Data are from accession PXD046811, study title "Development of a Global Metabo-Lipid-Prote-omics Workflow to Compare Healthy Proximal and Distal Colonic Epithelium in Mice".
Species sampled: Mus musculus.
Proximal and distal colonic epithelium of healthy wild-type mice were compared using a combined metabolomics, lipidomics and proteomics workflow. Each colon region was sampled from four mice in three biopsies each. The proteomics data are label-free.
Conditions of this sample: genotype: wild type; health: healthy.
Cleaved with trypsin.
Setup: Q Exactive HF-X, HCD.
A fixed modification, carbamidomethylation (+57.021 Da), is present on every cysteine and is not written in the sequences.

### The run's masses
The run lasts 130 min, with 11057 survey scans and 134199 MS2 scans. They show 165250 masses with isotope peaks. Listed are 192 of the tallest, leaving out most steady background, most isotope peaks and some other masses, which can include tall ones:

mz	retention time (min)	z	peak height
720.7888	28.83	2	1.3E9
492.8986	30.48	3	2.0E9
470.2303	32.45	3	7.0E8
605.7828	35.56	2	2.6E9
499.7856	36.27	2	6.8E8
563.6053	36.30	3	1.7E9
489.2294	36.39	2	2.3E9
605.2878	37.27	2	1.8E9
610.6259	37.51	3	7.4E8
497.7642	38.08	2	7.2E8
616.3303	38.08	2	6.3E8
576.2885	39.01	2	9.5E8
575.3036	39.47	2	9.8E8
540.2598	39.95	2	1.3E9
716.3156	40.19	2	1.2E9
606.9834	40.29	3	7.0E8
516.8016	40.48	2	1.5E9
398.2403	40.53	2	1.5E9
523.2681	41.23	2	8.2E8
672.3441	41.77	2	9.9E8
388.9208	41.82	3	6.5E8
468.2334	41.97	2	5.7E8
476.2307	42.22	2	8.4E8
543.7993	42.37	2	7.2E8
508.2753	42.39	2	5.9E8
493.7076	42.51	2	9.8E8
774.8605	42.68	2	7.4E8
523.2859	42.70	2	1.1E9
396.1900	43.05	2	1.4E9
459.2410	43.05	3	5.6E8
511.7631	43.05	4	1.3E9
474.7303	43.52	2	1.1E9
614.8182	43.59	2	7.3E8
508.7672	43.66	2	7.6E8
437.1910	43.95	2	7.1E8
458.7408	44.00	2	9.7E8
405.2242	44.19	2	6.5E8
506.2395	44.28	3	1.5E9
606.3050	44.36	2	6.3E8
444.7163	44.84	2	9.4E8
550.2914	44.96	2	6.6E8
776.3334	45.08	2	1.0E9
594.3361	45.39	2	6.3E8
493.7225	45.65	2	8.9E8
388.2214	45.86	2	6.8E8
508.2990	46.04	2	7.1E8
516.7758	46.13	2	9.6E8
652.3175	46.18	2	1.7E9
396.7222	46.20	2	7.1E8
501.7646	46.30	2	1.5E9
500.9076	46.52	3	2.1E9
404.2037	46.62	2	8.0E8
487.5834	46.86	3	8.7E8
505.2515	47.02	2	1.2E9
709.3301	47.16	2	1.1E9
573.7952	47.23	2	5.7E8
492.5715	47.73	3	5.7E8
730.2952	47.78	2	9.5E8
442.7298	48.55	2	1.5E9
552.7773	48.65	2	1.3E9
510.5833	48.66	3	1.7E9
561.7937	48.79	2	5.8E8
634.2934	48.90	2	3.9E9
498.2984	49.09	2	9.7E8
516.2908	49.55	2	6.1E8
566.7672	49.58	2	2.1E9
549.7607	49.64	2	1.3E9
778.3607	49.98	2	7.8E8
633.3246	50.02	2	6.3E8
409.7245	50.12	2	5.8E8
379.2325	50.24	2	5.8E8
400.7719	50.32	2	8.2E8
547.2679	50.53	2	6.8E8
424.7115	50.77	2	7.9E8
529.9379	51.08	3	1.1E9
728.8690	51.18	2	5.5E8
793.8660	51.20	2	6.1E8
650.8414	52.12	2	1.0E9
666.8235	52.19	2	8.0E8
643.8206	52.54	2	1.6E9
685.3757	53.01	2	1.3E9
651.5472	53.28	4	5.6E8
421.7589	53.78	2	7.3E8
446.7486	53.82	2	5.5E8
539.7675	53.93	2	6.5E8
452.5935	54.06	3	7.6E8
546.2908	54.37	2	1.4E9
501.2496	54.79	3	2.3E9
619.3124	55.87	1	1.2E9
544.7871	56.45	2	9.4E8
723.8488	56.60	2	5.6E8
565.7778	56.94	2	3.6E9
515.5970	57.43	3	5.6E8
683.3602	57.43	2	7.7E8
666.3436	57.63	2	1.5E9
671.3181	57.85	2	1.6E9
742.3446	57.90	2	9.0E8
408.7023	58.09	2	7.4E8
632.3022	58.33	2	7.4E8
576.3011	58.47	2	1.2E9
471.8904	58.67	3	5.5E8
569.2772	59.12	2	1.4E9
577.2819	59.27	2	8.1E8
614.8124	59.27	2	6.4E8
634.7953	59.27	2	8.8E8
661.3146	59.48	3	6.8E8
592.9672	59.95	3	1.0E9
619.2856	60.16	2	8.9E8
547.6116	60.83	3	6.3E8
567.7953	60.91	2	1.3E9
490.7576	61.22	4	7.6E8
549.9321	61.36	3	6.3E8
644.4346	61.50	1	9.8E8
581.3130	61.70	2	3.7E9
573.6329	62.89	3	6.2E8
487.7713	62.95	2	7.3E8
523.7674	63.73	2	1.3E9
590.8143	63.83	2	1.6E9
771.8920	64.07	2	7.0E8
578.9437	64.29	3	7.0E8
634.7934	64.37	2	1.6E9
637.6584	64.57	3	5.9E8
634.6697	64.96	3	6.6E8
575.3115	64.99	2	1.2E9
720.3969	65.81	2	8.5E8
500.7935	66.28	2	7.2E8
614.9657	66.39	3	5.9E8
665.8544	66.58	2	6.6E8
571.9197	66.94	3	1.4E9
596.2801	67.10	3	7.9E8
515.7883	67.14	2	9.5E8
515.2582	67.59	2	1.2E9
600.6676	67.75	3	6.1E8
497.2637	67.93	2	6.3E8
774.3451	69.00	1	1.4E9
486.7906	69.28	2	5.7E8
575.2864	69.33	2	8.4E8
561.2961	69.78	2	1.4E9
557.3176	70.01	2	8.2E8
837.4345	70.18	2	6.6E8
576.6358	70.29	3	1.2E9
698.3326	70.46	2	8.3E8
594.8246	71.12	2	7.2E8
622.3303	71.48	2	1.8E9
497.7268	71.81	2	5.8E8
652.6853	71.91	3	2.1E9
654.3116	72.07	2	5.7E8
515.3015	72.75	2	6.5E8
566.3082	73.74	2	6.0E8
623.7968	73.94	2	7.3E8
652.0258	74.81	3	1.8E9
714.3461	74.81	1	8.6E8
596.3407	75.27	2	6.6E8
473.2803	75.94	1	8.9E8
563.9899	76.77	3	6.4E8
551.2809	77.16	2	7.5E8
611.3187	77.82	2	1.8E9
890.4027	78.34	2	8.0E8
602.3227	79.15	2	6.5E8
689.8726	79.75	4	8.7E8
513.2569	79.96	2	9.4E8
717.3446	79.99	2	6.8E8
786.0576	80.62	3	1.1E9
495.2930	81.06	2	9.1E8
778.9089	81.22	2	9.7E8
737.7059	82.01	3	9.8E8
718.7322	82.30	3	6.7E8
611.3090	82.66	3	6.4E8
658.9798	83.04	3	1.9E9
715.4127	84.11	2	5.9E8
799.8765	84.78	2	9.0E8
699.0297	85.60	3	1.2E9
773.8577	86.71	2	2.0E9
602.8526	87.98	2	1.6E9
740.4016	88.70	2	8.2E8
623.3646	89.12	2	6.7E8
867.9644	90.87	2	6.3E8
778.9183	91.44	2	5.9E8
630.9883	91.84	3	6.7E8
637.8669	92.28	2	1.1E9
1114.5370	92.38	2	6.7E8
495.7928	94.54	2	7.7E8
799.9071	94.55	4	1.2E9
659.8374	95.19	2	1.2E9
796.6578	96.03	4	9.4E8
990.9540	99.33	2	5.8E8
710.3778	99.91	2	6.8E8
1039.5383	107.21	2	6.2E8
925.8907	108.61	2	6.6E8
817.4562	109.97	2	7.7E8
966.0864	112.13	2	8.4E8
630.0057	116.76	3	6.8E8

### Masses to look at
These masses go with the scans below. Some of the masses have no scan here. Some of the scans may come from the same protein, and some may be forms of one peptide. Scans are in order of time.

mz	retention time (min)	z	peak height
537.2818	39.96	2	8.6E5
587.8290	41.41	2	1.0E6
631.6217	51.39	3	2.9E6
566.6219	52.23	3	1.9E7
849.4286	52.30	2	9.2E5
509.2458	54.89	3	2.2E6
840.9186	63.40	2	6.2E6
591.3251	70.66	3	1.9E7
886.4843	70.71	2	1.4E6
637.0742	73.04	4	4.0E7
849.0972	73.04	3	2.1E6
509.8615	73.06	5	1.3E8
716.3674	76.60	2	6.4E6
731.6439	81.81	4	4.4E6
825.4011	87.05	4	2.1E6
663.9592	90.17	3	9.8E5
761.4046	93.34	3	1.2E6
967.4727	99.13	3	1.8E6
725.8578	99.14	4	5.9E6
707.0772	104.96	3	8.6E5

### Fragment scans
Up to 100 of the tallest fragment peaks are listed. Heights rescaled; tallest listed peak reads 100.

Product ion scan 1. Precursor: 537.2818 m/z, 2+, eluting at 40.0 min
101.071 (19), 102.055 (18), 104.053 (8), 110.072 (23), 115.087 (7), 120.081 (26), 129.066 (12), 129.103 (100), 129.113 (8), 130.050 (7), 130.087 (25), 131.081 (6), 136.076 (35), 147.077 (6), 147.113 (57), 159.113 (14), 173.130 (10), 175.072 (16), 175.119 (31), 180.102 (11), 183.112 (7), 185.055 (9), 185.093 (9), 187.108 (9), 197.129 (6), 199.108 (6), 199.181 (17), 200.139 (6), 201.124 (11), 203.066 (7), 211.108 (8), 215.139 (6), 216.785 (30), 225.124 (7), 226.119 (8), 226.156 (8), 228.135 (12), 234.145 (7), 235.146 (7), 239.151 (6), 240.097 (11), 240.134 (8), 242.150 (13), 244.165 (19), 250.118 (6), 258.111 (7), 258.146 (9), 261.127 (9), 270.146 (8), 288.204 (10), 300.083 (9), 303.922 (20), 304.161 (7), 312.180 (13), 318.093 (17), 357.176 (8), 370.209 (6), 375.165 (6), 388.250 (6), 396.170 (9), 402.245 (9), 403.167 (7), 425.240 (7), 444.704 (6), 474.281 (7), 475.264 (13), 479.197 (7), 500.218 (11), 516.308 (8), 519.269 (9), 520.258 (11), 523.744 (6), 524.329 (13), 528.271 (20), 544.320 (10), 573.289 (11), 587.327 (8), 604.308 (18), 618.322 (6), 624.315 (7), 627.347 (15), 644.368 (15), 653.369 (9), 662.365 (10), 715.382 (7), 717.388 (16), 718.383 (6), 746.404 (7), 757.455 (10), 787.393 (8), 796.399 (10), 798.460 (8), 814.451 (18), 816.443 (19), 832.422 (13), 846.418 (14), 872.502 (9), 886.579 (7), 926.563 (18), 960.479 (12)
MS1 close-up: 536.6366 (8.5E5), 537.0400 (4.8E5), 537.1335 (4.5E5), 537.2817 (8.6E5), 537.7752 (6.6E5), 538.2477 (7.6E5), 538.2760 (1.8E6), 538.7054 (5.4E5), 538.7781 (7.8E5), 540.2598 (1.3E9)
Likeliest peptide: LNELEAQTR - good, 90%
Matched peaks: 101.07 [Q immonium]; 102.06 [E immonium]; 129.11 [R immonium]; 175.12 [y1]; 200.14 [a2]; 211.11 [b2-NH3]; 228.14 [b2]; 357.18 [b3]; 475.26 [y4]; 528.27 [p-H2O++]; 604.31 [y5]; 717.39 [y6]; 846.42 [y7]; 960.48 [y8]

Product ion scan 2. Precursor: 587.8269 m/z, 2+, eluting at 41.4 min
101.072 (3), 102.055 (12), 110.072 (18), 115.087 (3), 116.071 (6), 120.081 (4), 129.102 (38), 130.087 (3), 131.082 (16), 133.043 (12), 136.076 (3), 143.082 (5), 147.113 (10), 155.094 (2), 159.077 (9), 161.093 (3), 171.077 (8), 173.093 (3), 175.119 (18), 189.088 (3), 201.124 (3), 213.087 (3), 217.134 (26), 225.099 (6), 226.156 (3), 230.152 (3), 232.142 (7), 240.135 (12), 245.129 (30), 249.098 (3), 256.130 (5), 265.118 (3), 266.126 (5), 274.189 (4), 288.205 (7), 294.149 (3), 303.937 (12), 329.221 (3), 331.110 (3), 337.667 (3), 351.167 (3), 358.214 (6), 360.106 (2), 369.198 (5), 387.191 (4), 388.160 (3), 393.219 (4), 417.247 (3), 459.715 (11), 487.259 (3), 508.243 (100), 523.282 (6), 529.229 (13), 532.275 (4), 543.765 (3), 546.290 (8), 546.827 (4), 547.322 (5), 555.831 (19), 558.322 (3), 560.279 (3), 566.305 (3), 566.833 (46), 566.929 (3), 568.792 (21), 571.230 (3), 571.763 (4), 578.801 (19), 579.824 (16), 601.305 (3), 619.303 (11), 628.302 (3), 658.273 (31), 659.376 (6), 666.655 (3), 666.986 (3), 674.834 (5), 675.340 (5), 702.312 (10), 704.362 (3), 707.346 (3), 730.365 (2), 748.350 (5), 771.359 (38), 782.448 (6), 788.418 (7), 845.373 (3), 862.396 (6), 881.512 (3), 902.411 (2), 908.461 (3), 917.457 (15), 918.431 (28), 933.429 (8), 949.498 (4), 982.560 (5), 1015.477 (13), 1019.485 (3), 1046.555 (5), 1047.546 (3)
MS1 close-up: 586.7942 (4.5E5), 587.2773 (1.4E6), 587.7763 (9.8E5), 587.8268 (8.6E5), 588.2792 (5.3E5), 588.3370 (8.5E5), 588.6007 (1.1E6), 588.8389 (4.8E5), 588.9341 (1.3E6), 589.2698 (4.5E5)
Likeliest peptide: KPLNTLDVM(+15.99)K - firm, 99%
Matched peaks: 129.10 [y1-H2O]; 130.09 [y1-NH3]; 147.11 [y1]; 226.16 [b2]; 230.15 [y2-CH4SO]; 294.15 [y2]; 329.22 [y3-CH4SO]; 393.22 [y3]; 508.24 [y4]; 555.83 [p-CH4SO++]; 704.36 [y6-H2O]; 782.45 [b7]; 881.51 [b8]; 949.50 [y8]; 982.56 [y9-CH4SO]; 1046.56 [y9]
Probably co-isolated: SHYSNIEANESEEVR (3+, m/z 588.60): 175.12 [y1]; 225.10 [b2]; 274.19 [y2]; 388.16 [b3]; 532.28 [y4]; 619.30 [y5]; 748.35 [y6]; 862.40 [y7]; 933.43 [y8]

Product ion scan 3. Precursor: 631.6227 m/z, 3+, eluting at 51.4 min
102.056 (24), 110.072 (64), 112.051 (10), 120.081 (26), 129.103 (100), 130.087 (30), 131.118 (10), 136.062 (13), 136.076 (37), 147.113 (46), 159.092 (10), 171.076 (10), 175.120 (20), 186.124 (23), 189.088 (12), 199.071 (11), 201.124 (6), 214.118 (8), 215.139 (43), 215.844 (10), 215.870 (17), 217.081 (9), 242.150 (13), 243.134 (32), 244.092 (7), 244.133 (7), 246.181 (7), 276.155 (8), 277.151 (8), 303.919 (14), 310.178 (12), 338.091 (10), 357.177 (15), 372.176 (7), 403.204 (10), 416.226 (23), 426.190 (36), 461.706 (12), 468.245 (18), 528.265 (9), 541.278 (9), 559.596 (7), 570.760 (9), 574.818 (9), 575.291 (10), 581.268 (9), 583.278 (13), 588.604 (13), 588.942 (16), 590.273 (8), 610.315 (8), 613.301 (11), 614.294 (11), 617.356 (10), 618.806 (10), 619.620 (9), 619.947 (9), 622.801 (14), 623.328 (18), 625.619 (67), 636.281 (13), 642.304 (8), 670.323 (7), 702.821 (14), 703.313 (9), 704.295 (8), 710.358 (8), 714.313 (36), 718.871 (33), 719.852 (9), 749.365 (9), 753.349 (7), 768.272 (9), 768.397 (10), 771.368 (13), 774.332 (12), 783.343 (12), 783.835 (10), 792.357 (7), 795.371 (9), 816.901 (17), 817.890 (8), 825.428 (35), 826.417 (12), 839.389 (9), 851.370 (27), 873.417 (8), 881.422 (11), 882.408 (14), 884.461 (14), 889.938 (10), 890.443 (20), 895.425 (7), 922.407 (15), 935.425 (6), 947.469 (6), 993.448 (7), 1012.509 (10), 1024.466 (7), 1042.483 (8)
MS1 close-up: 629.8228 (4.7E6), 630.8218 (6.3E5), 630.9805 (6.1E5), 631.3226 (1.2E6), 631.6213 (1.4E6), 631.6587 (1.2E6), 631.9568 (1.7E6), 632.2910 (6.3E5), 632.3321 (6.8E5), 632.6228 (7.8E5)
Likeliest peptide: ESSGKYTFAAHMDGTYK - firm, 99%
Matched peaks: 102.06 [a1]; 110.07 [H immonium]; 120.08 [F immonium]; 129.10 [y1-H2O]; 130.09 [y1-NH3]; 136.08 [Y immonium]; 147.11 [y1]; 186.12 [internal-GK]; 189.09 [a2]; 199.07 [b2-H2O]; 217.08 [b2]; 310.18 [y2]; 426.19 [y7++]; 461.71 [y8++]; 468.25 [y4]; 559.60 [y15+++]; 570.76 [y10++]; 581.27 [b11-H2O++]; 583.28 [y5]; 588.60 [y16+++]; 588.94 [y16+++ isotope]; 590.27 [b11++]; 625.62 [p-H2O+++]; 702.82 [y12++]; 704.30 [b13-H2O++]; 714.31 [y6]; 753.35 [b7]; 783.34 [b15-H2O++]; 783.84 [b15-NH3++]; 795.37 [y14++]; 851.37 [y7]; 882.41 [y16++]; 922.41 [y8]; 993.45 [y9]; 1024.47 [b10-H2O]; 1042.48 [b10]

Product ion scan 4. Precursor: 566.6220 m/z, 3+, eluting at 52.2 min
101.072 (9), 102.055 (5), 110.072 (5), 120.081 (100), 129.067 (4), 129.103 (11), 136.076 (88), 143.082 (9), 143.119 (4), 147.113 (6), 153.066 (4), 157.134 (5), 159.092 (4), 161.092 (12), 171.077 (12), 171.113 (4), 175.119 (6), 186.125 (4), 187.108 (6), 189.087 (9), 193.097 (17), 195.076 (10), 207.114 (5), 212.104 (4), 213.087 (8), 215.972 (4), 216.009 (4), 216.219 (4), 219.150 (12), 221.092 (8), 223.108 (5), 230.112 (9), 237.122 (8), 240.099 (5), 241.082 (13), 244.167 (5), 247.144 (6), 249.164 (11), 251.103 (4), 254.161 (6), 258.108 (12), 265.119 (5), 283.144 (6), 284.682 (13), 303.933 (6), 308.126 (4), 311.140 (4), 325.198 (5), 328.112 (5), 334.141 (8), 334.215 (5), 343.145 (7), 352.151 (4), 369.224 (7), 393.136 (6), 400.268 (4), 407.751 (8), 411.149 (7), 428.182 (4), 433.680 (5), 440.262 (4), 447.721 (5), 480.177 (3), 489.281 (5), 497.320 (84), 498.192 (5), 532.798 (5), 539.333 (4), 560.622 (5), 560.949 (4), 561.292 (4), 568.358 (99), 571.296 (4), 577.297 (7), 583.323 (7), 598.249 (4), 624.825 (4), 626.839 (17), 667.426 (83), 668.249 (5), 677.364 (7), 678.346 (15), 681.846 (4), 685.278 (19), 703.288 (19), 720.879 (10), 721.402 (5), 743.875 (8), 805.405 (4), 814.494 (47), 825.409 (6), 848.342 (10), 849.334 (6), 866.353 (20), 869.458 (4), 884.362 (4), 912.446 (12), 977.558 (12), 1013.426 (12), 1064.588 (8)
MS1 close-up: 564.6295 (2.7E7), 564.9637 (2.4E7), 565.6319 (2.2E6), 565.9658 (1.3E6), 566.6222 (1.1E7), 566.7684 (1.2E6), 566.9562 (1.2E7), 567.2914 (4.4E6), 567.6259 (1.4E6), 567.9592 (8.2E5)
Likeliest peptide: QESTSTSYFVAPRPK - firm, 99%
Matched peaks: 101.07 [a1]; 102.06 [E immonium]; 120.08 [F immonium]; 129.10 [y1-H2O]; 136.08 [Y immonium]; 143.12 [internal-VA-CO]; 147.11 [y1]; 161.09 [internal-ST-CO]; 171.08 [internal-ST-H2O]; 171.11 [internal-VA]; 189.09 [internal-ST]; 219.15 [internal-FV-CO]; 223.11 [internal-SY-CO]; 230.11 [a2]; 240.10 [b2-H2O]; 241.08 [b2-NH3]; 244.17 [y2]; 247.14 [internal-FV]; 249.16 [y4++]; 251.10 [internal-SY]; 254.16 [internal-PR]; 258.11 [b2]; 283.14 [internal-YF-CO]; 284.68 [y5++]; 311.14 [internal-YF]; 325.20 [internal-APR]; 328.11 [b3-NH3]; 334.14 [internal-TSY-H2O]; 334.22 [y6++]; 352.15 [internal-TSY]; 400.27 [y3]; 407.75 [y7++]; 428.18 [b4-H2O]; 489.28 [y8++]; 497.32 [y4]; 532.80 [y9++]; 560.62 [p-H2O+++]; 560.95 [p-NH3+++]; 568.36 [y5]; 583.32 [y10++]; 626.84 [y11++]; 667.43 [y6]; 677.36 [y12++]; 703.29 [b7-H2O]; 720.88 [y13++]; 814.49 [y7]; 866.35 [b8-H2O]; 884.36 [b8]; 977.56 [y8]; 1013.43 [b9-H2O]; 1064.59 [y9]
Probably co-isolated: GYSFTTTAER (2+, m/z 566.76): 175.12 [y1]; 221.09 [b2]; 308.13 [b3]; 577.30 [y5]; 678.35 [y6]; 825.41 [y7]; 912.45 [y8]

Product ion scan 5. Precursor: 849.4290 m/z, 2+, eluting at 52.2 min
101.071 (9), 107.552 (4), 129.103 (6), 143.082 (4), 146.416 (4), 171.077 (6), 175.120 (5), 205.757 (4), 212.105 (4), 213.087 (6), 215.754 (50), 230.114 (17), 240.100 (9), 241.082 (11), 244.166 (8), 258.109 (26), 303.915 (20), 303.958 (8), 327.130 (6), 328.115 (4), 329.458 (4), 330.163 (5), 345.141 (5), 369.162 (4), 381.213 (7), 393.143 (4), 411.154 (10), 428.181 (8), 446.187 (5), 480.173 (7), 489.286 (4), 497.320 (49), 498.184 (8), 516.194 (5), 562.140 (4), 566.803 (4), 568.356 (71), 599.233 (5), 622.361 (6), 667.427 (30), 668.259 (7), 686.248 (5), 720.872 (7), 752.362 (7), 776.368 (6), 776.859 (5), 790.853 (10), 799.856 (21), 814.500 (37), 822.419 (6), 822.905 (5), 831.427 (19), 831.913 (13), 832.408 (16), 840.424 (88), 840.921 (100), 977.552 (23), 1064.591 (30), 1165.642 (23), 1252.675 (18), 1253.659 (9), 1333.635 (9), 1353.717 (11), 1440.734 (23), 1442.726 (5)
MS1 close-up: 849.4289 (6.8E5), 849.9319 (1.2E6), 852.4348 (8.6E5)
The same neutral mass as scan 4, in a different charge state and at about the same time. Shared peaks include that scan's y4, y5, y6, y7, y8, y8++, y9 and y13++.
Likeliest peptide: QESTSTSYFVAPRPK - firm, 99%
Matched peaks: 101.07 [a1]; 129.10 [y1-H2O]; 230.11 [a2]; 240.10 [b2-H2O]; 241.08 [b2-NH3]; 244.17 [y2]; 258.11 [b2]; 327.13 [b3-H2O]; 328.12 [b3-NH3]; 345.14 [b3]; 428.18 [b4-H2O]; 446.19 [b4]; 489.29 [y8++]; 497.32 [y4]; 516.19 [b5-NH3]; 568.36 [y5]; 667.43 [y6]; 720.87 [y13++]; 776.37 [b14++]; 814.50 [y7]; 840.42 [p-H2O++]; 840.92 [p-NH3++]; 977.55 [y8]; 1064.59 [y9]; 1165.64 [y10]; 1252.68 [y11]; 1353.72 [y12]; 1440.73 [y13]

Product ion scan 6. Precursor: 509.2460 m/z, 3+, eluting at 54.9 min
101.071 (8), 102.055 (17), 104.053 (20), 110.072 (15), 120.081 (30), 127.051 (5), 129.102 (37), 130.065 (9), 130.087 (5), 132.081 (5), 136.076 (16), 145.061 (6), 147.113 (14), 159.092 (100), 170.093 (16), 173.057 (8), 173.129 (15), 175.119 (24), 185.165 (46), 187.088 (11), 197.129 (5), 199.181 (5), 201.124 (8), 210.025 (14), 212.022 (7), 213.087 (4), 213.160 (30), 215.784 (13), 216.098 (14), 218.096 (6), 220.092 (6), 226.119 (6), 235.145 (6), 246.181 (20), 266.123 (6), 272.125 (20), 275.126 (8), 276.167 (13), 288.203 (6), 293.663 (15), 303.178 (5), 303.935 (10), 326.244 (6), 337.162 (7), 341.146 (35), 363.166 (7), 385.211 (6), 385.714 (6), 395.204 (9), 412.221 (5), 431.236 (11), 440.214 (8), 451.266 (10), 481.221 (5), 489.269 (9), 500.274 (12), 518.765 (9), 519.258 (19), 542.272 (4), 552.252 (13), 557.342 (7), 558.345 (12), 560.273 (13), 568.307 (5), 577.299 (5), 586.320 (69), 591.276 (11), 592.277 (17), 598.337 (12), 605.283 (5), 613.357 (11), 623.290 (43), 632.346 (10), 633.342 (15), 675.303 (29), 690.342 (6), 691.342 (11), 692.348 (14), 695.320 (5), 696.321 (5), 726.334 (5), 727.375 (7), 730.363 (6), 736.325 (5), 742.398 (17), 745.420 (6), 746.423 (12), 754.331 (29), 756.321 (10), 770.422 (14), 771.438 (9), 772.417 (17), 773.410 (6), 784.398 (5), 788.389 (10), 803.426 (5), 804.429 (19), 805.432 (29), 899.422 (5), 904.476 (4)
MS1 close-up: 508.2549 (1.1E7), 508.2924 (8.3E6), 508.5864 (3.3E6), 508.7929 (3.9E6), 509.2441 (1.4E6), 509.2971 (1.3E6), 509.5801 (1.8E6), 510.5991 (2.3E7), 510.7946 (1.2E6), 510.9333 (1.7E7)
Likeliest peptide: AGHASGAAMWPGADVK - firm, 99%
Matched peaks: 101.07 [a2]; 104.05 [M immonium]; 110.07 [H immonium]; 129.10 [y1-H2O]; 130.09 [y1-NH3]; 147.11 [y1]; 159.09 [W immonium]; 216.10 [internal-ASG]; 226.12 [internal-PGA]; 246.18 [y2]; 266.12 [b3]; 293.66 [y6++]; 337.16 [b4]; 341.15 [internal-PGAD]; 440.21 [internal-PGADV]; 481.22 [b6]; 489.27 [y5]; 552.25 [b7]; 568.31 [y6-H2O]; 586.32 [y6]; 605.28 [b8-H2O]; 623.29 [b8]; 726.33 [a9]; 736.33 [b9-H2O]; 754.33 [b9]

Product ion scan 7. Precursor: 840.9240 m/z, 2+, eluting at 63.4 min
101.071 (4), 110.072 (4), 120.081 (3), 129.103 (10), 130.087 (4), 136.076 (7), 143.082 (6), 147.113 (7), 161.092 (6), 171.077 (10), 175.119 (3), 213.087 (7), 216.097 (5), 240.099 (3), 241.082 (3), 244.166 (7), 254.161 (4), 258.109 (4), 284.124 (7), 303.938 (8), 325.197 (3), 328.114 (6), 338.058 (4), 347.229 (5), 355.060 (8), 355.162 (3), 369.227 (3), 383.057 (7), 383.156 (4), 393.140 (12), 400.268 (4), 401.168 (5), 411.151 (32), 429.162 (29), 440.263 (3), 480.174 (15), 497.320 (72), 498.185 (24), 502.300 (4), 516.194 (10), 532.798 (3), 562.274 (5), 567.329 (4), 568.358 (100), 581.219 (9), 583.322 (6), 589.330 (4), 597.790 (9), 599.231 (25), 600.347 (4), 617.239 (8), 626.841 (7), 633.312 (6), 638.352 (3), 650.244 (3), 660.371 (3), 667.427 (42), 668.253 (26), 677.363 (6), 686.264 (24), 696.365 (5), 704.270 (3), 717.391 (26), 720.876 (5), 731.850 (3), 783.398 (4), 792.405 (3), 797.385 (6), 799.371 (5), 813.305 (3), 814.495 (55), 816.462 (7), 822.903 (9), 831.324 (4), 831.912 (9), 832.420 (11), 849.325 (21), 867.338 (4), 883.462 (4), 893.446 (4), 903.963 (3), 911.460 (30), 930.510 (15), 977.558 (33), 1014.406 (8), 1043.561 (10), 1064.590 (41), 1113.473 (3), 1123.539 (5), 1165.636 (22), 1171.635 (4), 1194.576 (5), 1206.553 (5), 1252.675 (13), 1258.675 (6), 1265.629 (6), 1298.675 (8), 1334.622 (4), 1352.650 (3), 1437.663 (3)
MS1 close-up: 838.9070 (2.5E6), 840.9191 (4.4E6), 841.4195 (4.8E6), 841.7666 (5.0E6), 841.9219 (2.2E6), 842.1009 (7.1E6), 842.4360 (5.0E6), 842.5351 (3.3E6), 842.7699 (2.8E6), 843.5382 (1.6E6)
Against scan 5, this peptide measures about 17.01 Da lighter. Shared peaks include that scan's y5, y6, y7, y8, y9, y10, y11 and y13++.
Likeliest peptide: (-17.03)-QESTSTSYFVAPRPK - good, 90%
Matched peaks: 101.07 [Q immonium]; 120.08 [F immonium]; 129.10 [y1-H2O]; 130.09 [y1-NH3]; 136.08 [Y immonium]; 147.11 [y1]; 213.09 [a2]; 241.08 [b2]; 244.17 [y2]; 325.20 [internal-APR]; 328.11 [b3]; 400.27 [y3]; 401.17 [a4]; 411.15 [b4-H2O]; 429.16 [b4]; 497.32 [y4]; 498.19 [b5-H2O]; 516.19 [b5]; 532.80 [y9++]; 568.36 [y5]; 583.32 [y10++]; 599.23 [b6-H2O]; 617.24 [b6]; 626.84 [y11++]; 667.43 [y6]; 677.36 [y12++]; 686.26 [b7-H2O]; 704.27 [b7]; 720.88 [y13++]; 814.50 [y7]; 831.91 [p-H2O++]; 832.42 [p-H2O++ isotope]; 849.33 [b8-H2O]; 867.34 [b8]; 977.56 [y8]; 1014.41 [b9]; 1064.59 [y9]; 1113.47 [b10]; 1165.64 [y10]; 1252.68 [y11]; 1437.66 [b13]
Probably co-isolated: RPDVVESQPDAASQLNVGASGNLAK (3+, m/z 841.77): 254.16 [b2]; 502.30 [y5]; 567.33 [b5]; 589.33 [y6]; 660.37 [y7]; 696.37 [b6]; 717.39 [y8]; 783.40 [b7]; 816.46 [y9]; 911.46 [b8]; 1123.54 [b10]; 1194.58 [b11]; 1258.68 [y13]; 1352.65 [b13]

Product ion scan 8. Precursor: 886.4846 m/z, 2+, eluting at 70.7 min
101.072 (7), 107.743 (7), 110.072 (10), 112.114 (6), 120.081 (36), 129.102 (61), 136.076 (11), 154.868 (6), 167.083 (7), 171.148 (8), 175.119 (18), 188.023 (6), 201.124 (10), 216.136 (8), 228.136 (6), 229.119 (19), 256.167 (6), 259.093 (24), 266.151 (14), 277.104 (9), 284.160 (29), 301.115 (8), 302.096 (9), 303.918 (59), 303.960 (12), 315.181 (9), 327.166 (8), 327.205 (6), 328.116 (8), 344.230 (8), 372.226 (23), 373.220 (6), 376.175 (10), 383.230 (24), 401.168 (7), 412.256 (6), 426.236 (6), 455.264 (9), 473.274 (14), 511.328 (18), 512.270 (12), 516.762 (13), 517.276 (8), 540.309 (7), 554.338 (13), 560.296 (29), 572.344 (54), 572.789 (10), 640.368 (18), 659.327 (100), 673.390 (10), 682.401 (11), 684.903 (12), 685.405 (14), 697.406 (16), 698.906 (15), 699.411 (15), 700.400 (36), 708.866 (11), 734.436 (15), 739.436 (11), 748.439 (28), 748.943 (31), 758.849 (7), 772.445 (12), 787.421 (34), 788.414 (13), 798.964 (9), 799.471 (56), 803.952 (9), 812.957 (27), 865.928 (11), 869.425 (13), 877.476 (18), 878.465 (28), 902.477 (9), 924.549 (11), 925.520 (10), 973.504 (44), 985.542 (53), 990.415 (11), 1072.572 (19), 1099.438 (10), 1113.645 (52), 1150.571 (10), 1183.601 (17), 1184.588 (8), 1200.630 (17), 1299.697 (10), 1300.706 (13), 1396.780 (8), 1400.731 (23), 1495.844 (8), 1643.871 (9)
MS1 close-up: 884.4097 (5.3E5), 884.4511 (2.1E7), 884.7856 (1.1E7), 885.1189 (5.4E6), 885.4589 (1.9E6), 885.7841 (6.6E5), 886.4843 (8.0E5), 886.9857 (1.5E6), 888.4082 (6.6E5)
Likeliest peptide: KSGVTVQVWKPSVVEE - firm, 99%
Matched peaks: 101.07 [Q immonium]; 201.12 [internal-VT]; 216.14 [b2]; 228.14 [internal-VQ]; 229.12 [internal-VE]; 259.09 [y2-H2O]; 266.15 [internal-PSV-H2O]; 277.10 [y2]; 284.16 [internal-PSV]; 315.18 [internal-WK]; 327.21 [internal-VQV]; 344.23 [a4]; 372.23 [b4]; 376.18 [y3]; 383.23 [internal-PSVV]; 412.26 [internal-KPSV]; 455.26 [b5-H2O]; 473.27 [b5]; 512.27 [internal-PSVVE]; 554.34 [b6-H2O]; 572.34 [b6]; 640.37 [b12-H2O++]; 659.33 [y6]; 698.91 [b13++]; 699.41 [b13++ isotope]; 700.40 [b7]; 739.44 [b14-H2O++]; 748.44 [b14++]; 748.94 [b14++ isotope]; 787.42 [y7]; 799.47 [b8]; 803.95 [b15-H2O++]; 812.96 [b15++]; 877.48 [p-H2O++]; 973.50 [y8]; 985.54 [b9]; 1072.57 [y9]; 1113.65 [b10]; 1183.60 [y10-NH3]; 1200.63 [y10]; 1299.70 [y11]; 1300.71 [y11 isotope]; 1400.73 [y12]; 1643.87 [y15]

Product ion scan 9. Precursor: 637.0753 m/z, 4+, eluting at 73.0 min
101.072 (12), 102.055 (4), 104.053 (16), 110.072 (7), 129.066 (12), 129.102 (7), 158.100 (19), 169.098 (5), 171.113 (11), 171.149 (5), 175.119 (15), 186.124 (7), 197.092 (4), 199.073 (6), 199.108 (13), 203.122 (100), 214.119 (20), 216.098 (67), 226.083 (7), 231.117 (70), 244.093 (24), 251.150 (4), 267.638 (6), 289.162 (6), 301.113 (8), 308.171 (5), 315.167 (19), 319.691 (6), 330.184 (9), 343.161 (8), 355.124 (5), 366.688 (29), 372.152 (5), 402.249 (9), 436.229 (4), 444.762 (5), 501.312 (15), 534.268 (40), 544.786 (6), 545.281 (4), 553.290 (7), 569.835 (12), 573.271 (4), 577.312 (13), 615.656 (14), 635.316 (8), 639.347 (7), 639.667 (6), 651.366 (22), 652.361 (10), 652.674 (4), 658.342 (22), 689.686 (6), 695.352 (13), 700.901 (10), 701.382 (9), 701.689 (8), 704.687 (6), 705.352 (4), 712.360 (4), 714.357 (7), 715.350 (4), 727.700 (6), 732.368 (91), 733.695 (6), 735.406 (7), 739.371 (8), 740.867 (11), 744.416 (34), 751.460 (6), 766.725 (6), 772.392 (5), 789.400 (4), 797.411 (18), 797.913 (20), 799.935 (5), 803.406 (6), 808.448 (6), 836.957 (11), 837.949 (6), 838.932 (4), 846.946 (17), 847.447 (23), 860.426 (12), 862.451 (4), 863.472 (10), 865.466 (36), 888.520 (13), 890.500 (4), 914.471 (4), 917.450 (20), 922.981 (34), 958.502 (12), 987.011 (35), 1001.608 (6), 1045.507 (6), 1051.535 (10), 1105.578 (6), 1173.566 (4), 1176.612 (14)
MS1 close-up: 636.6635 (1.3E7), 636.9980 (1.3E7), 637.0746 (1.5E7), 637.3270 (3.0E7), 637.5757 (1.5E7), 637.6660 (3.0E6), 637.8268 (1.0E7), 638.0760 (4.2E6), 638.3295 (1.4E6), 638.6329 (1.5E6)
Likeliest peptide: MVVNEGADGGQSVYHIHLHVLGGR - firm, 99%
Matched peaks: 101.07 [Q immonium]; 102.06 [E immonium]; 104.05 [M immonium]; 110.07 [H immonium]; 129.07 [internal-GA]; 171.11 [internal-LG]; 175.12 [y1]; 186.12 [internal-VN-CO]; 203.12 [a2]; 214.12 [internal-VN]; 226.08 [internal-NE-H2O]; 231.12 [b2]; 244.09 [internal-NE]; 251.15 [internal-HI]; 289.16 [y3]; 301.11 [internal-NEG]; 319.69 [y6++]; 330.18 [b3]; 343.16 [internal-VNE]; 372.15 [internal-NEGA]; 402.25 [y4]; 444.76 [y8++]; 501.31 [y5]; 569.84 [y10++]; 573.27 [b5]; 577.31 [y16+++]; 615.66 [y17+++]; 651.37 [y11++]; 658.34 [y19+++]; 700.90 [y12++]; 715.35 [b20+++]; 735.41 [y13-H2O++]; 739.37 [y21+++]; 744.42 [y13++]; 751.46 [y7]; 772.39 [y22+++]; 799.94 [y14-NH3++]; 808.45 [y14++]; 836.96 [y15++]; 865.47 [y16++]; 888.52 [y8]; 914.47 [y17-NH3++]; 922.98 [y17++]; 958.50 [y18++]; 987.01 [y19++]; 1001.61 [y9]; 1051.54 [y20++]
Probably co-isolated: TNVLGHLQQGGAPTPFDR (3+, m/z 636.66): 216.10 [b2]; 315.17 [b3]; 534.27 [y4]; 635.32 [y5]; 732.37 [y6]; 803.41 [y7]; 860.43 [y8]; 863.47 [b8]; 917.45 [y9]; 1045.51 [y10]; 1105.58 [b11]; 1173.57 [y11]; 1176.61 [b12]

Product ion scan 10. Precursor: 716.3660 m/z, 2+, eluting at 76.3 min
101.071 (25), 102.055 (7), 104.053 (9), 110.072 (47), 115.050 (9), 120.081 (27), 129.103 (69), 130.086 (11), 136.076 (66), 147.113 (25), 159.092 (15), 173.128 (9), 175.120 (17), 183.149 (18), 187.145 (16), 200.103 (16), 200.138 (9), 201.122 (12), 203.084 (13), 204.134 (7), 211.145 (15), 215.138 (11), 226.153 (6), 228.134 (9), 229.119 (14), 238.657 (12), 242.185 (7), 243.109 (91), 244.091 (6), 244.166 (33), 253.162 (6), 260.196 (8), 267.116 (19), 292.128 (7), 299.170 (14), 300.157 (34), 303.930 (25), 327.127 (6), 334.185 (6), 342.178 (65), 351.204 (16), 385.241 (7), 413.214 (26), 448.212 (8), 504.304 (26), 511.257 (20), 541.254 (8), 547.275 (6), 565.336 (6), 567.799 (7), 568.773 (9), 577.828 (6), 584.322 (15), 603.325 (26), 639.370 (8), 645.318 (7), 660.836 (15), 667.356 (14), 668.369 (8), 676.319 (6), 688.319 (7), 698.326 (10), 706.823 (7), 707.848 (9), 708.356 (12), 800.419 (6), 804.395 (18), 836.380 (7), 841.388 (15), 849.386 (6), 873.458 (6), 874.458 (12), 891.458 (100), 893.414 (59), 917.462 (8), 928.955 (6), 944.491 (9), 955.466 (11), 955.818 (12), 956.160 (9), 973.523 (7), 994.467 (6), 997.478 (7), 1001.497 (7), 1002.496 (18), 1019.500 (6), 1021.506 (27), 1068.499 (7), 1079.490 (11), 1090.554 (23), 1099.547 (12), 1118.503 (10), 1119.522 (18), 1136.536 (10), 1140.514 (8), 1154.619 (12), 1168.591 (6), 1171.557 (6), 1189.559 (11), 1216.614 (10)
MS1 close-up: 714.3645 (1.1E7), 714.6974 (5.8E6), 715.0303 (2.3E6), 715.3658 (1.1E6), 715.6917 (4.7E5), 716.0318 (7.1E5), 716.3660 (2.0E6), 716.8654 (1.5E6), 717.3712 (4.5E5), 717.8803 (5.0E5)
Likeliest peptide: (+43.01)-AQVAQPGGDTIFGK - good, 90%
Matched peaks: 101.07 [Q immonium]; 115.05 [b1]; 120.08 [F immonium]; 129.10 [y1-H2O]; 130.09 [y1-NH3]; 147.11 [y1]; 204.13 [y2]; 243.11 [b2]; 299.17 [internal-QVA]; 327.13 [internal-PGGD]; 342.18 [b3]; 351.20 [y3]; 413.21 [b4]; 565.34 [y5]; 707.85 [p-NH3++]; 708.36 [p-NH3++ isotope]; 849.39 [b9-H2O]; 891.46 [y9]; 1001.50 [y10-H2O]; 1002.50 [y10-NH3]; 1090.55 [y11]

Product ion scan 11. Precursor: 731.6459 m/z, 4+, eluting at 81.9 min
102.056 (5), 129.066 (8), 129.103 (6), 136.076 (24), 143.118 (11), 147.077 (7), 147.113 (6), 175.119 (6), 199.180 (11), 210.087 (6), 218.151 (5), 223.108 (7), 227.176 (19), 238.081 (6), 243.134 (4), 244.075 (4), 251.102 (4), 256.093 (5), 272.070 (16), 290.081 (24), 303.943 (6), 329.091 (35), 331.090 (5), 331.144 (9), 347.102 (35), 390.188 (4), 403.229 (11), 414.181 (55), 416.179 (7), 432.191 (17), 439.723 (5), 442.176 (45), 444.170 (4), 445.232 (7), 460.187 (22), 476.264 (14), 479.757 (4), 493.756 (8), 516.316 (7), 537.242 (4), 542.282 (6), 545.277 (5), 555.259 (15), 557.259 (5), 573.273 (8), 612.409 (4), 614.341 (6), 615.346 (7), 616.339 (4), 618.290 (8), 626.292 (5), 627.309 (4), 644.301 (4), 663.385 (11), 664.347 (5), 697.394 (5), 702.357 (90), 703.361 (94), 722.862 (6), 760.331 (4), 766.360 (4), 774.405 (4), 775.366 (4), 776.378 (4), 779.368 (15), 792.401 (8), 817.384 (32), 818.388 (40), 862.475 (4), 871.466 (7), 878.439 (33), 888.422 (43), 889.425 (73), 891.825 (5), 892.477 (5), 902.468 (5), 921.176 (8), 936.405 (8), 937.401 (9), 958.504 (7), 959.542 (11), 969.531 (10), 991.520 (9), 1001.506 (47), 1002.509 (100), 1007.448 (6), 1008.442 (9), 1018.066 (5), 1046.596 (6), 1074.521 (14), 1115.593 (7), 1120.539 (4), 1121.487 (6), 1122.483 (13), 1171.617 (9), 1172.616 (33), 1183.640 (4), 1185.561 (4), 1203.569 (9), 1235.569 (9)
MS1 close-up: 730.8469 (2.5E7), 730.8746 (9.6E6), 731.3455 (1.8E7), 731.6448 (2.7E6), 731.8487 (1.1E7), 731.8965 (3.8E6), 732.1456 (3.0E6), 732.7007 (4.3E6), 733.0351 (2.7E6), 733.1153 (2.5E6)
Likeliest peptide: YSSNVR(+14.02)APPPVAYNPIHSPSYPLAAIK - speculative, 35%; other - fair, 65%
Matched peaks: 129.10 [y1-H2O]; 136.08 [Y immonium]; 147.11 [y1]; 223.11 [a2]; 251.10 [b2]; 445.23 [b8++]; 493.76 [b9++]; 542.28 [b10++]; 612.41 [y6]; 614.34 [y17+++]; 697.39 [y13++]; 703.36 [b6-H2O]; 775.37 [b7-NH3]; 792.40 [b7]; 862.48 [y16-H2O++]; 871.47 [y16++]; 891.83 [y25+++]; 959.54 [y9]; 969.53 [y18++]; 1018.07 [y19++]; 1046.60 [y10]; 1183.64 [y11]

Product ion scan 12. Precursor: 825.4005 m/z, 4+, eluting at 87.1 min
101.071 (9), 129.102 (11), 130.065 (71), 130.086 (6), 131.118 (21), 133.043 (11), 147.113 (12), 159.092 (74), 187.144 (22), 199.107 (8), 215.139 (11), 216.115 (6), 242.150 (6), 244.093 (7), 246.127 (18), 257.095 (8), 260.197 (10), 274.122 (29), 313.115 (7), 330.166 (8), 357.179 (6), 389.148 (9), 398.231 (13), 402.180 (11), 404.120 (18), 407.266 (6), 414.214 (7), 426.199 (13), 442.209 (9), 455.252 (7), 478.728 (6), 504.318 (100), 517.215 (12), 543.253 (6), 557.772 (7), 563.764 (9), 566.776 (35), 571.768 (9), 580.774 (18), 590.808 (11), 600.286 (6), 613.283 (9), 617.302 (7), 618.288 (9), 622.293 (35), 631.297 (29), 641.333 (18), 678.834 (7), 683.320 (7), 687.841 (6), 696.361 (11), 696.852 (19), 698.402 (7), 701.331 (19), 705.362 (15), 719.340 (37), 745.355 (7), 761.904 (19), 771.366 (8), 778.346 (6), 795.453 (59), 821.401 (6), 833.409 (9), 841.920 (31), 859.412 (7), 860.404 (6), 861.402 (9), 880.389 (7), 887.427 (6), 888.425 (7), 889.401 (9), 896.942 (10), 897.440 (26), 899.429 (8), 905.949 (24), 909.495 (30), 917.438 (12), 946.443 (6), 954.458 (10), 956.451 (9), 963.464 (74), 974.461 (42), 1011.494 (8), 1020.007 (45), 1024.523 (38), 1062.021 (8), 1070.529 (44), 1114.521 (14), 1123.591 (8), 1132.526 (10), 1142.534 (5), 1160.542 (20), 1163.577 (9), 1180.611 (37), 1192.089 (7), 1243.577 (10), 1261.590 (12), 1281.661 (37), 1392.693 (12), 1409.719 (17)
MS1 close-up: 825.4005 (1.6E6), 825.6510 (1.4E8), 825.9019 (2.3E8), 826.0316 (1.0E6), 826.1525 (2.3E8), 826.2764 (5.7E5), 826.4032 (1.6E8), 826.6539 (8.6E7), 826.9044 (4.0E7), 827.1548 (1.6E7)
Likeliest peptide: unidentified

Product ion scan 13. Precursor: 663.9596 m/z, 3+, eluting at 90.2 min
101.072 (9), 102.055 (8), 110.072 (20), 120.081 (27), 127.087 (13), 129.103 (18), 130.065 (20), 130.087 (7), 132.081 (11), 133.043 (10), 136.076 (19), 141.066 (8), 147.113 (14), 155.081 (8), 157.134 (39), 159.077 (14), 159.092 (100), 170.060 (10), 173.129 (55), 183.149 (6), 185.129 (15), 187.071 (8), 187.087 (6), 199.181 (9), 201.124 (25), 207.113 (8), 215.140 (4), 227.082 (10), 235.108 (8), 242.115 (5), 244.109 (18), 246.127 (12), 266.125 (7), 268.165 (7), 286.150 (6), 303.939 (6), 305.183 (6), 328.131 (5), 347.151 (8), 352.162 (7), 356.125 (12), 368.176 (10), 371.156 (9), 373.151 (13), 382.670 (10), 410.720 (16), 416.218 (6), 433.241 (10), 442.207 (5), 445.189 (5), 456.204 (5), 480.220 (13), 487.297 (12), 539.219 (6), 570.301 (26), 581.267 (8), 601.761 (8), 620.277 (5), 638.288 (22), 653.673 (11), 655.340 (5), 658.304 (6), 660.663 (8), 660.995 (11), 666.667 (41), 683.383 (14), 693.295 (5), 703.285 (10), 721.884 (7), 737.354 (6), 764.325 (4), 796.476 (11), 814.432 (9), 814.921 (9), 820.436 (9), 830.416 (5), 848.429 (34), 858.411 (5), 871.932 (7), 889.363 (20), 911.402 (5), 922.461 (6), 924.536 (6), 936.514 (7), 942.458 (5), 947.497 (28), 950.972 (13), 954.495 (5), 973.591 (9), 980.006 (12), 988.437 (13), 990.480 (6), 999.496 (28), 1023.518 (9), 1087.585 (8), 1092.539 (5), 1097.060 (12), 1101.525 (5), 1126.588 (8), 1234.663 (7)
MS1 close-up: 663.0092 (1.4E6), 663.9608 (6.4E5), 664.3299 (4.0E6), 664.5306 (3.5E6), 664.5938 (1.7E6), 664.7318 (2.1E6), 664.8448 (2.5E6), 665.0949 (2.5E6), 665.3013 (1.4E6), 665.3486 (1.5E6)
Likeliest peptide: CGEDLQWLVGEMHCQK - good, 90%
Matched peaks: 101.07 [Q immonium]; 102.06 [E immonium]; 110.07 [H immonium]; 129.10 [y1-H2O]; 130.09 [y1-NH3]; 133.04 [a1]; 147.11 [y1]; 159.09 [W immonium]; 352.16 [y5++]; 445.19 [y7++]; 703.29 [b6]; 889.36 [b7]; 988.44 [y8]; 1101.53 [y9]

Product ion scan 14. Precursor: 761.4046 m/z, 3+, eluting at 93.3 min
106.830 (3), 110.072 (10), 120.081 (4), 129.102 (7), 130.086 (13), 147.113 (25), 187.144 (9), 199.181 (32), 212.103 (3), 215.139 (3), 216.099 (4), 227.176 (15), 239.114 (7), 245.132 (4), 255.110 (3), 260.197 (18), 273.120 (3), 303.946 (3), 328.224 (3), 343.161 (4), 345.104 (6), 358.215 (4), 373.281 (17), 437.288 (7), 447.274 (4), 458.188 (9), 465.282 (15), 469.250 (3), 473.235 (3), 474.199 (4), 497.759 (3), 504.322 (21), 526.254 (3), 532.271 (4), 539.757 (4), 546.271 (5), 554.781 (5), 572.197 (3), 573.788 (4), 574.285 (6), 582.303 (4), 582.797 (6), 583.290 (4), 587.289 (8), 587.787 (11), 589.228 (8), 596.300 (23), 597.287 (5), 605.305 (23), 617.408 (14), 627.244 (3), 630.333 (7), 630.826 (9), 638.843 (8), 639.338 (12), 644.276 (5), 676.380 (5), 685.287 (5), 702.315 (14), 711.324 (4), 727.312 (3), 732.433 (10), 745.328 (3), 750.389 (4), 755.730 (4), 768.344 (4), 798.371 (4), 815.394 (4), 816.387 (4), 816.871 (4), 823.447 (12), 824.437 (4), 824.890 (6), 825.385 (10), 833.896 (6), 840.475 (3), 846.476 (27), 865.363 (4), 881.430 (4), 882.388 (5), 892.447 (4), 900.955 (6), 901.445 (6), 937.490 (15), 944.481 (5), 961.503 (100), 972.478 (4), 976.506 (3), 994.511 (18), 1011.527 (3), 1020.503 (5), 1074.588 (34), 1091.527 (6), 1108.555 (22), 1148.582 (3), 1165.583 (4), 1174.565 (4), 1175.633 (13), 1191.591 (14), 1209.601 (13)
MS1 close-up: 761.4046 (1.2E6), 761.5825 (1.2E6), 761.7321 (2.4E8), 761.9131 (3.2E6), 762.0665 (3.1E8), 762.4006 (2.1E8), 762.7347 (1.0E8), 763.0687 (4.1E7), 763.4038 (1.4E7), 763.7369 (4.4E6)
Likeliest peptide: FPDNDLLRHLRLVTQ(+0.98)DAEK with an M+1 precursor - tentative, 50%; FPDNDLLRHLRLVTQDAEK with an M+2 precursor - speculative, 15%; other - speculative, 35%
A deamidated peptide is hard to tell from a heavier isotope of the unmodified one.
Matched peaks (first sequence): 110.07 [H immonium]; 120.08 [F immonium]; 129.10 [y1-H2O]; 130.09 [y1-NH3]; 147.11 [y1]; 474.20 [b4]; 546.27 [b9-NH3++]; 554.78 [b9++]; 572.20 [b5-NH3]; 589.23 [b5]; 685.29 [b6-NH3]; 702.32 [b6]; 798.37 [b7-NH3]; 815.39 [b7]; 1091.53 [b9-NH3]; 1108.56 [b9]

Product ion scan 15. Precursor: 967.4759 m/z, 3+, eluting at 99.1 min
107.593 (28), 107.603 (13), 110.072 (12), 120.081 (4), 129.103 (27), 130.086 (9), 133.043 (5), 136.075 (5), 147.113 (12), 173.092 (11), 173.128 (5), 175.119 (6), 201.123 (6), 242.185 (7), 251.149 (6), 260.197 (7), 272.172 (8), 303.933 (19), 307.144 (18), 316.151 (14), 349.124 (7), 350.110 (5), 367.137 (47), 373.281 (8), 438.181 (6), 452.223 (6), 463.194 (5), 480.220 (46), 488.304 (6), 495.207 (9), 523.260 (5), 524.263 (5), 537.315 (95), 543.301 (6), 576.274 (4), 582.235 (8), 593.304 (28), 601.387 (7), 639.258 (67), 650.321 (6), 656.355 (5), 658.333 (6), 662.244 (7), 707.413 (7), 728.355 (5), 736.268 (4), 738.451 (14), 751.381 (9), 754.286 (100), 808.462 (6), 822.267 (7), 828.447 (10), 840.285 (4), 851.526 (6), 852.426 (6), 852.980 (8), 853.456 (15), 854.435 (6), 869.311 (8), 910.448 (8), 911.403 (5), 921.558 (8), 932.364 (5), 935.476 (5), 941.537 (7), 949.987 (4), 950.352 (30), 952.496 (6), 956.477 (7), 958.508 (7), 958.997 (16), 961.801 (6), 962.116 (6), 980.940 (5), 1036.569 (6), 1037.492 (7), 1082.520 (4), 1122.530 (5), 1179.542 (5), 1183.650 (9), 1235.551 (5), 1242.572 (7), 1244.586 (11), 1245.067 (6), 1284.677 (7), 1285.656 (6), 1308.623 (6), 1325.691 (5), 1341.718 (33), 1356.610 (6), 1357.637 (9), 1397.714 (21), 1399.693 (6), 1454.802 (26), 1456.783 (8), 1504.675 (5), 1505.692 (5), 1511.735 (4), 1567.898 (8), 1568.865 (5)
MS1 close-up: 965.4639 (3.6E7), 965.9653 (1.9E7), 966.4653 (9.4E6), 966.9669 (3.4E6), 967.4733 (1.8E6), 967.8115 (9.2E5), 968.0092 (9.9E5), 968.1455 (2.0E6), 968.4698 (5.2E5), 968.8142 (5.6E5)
Likeliest peptide: TALKEDGILCCQGECQWLHLDLIK - good, 90%
Matched peaks: 110.07 [H immonium]; 129.10 [y1-H2O]; 130.09 [y1-NH3]; 133.04 [C(cam) immonium]; 147.11 [y1]; 173.09 [b2]; 242.19 [y2-H2O]; 260.20 [y2]; 373.28 [y3]; 488.30 [y4]; 601.39 [y5]; 658.33 [b6]; 738.45 [y6]; 828.45 [b8]; 851.53 [y7]; 941.54 [b9]; 961.80 [p-NH3+++]; 1179.54 [y19++]; 1235.55 [y20-NH3++]; 1244.59 [b11-NH3]; 1325.69 [y10]
Probably co-isolated: DNHLLGTFDLTGIPPAPR (2+, m/z 967.51): 175.12 [y1]; 272.17 [y2]; 367.14 [b3]; 480.22 [b4]; 537.32 [y5]; 593.30 [b5]; 650.32 [b6]; 808.46 [y8]; 1183.65 [y11]; 1341.72 [y13]; 1397.71 [b13]; 1454.80 [y14]

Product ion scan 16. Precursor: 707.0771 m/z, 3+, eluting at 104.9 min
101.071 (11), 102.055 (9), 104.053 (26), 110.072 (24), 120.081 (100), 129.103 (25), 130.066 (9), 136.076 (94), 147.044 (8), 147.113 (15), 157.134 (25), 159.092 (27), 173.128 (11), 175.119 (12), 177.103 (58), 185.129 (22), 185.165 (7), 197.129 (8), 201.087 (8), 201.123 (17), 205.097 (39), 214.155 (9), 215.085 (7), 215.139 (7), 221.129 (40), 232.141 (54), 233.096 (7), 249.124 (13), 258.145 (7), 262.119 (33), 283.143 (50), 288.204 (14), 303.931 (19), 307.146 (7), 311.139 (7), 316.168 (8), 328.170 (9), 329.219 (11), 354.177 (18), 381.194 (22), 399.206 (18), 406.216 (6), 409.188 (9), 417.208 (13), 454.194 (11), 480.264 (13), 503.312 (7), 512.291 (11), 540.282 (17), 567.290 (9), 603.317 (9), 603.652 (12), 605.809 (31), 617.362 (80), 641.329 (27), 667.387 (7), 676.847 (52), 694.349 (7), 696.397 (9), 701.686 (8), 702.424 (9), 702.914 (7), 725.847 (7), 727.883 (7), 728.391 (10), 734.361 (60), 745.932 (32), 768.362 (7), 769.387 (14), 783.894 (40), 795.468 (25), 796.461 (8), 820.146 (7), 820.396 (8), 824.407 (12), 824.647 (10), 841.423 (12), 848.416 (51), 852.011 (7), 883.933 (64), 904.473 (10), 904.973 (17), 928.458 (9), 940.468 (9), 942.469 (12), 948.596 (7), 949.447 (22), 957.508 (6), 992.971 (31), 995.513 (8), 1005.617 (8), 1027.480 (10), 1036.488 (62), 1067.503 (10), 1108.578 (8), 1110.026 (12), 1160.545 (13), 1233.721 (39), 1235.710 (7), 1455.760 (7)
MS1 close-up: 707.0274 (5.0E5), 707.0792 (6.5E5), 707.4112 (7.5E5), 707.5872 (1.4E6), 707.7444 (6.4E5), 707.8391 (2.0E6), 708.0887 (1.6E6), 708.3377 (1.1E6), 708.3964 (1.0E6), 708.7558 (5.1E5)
Likeliest peptide: AIMTLVSGIPMGPPRLPLQK - firm, 99%
Matched peaks: 101.07 [Q immonium]; 104.05 [M immonium]; 129.10 [y1-H2O]; 147.11 [y1]; 157.13 [a2]; 185.13 [b2]; 258.15 [y2-NH3]; 316.17 [b3]; 399.21 [b4-H2O]; 503.31 [y9++]; 512.29 [b5-H2O]; 617.36 [y11++]; 702.42 [y13++]; 745.93 [y14++]; 795.47 [y15++]; 852.01 [y16++]; 948.60 [y8]; 1005.62 [y9]; 1233.72 [y11]

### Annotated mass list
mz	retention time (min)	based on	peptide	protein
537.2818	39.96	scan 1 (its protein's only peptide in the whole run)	LNELEAQTR	Kdm5b (or a close relative) (rests on one peptide)
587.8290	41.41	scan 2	KPLNTLDVM(+15.99)K	Synpo2
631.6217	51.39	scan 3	ESSGKYTFAAHMDGTYK	Tmed2
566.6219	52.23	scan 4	QESTSTSYFVAPRPK	Synpo2
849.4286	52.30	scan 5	QESTSTSYFVAPRPK	Synpo2
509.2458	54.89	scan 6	AGHASGAAMWPGADVK	Enpp5
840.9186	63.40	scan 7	(-17.03)-QESTSTSYFVAPRPK	Synpo2
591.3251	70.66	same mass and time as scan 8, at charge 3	KSGVTVQVWKPSVVEE	Synpo2
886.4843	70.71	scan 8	KSGVTVQVWKPSVVEE	Synpo2
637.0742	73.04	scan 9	MVVNEGADGGQSVYHIHLHVLGGR	Hint1
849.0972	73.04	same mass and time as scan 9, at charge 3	MVVNEGADGGQSVYHIHLHVLGGR	Hint1
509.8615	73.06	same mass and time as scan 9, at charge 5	MVVNEGADGGQSVYHIHLHVLGGR	Hint1
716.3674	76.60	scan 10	(+43.01)-AQVAQPGGDTIFGK	Hint1
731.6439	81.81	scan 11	YSSNVR(+14.02)APPPVAYNPIHSPSYPLAAIK (only a guess)	Synpo2, if the peptide is right
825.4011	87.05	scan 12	unlabelled	-
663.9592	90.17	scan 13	CGEDLQWLVGEMHCQK	C7
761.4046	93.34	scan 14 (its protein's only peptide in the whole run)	FPDNDLLRHLRLVTQ(+0.98)DAEK with an M+1 precursor (uncertain)	Kdm5b, if the peptide is right (rests on one peptide)
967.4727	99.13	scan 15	TALKEDGILCCQGECQWLHLDLIK	Srm
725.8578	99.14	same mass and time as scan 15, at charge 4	TALKEDGILCCQGECQWLHLDLIK	Srm
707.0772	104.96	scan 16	AIMTLVSGIPMGPPRLPLQK	Npl

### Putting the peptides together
- Scans 2, 4, 5, 7 and 8: 3 peptides of Synaptopodin-2 (Synpo2, Q91YE8). These scans cover residues 950-959, 1053-1067 and 1072-1087 of its 1087 residues. Scan 11 may belong here too.
- Scans 9 and 10: 2 peptides of Adenosine 5'-monophosphoramidase HINT1 (Hint1, P70349). These scans cover residues 8-21 and 96-119 of its 126 residues.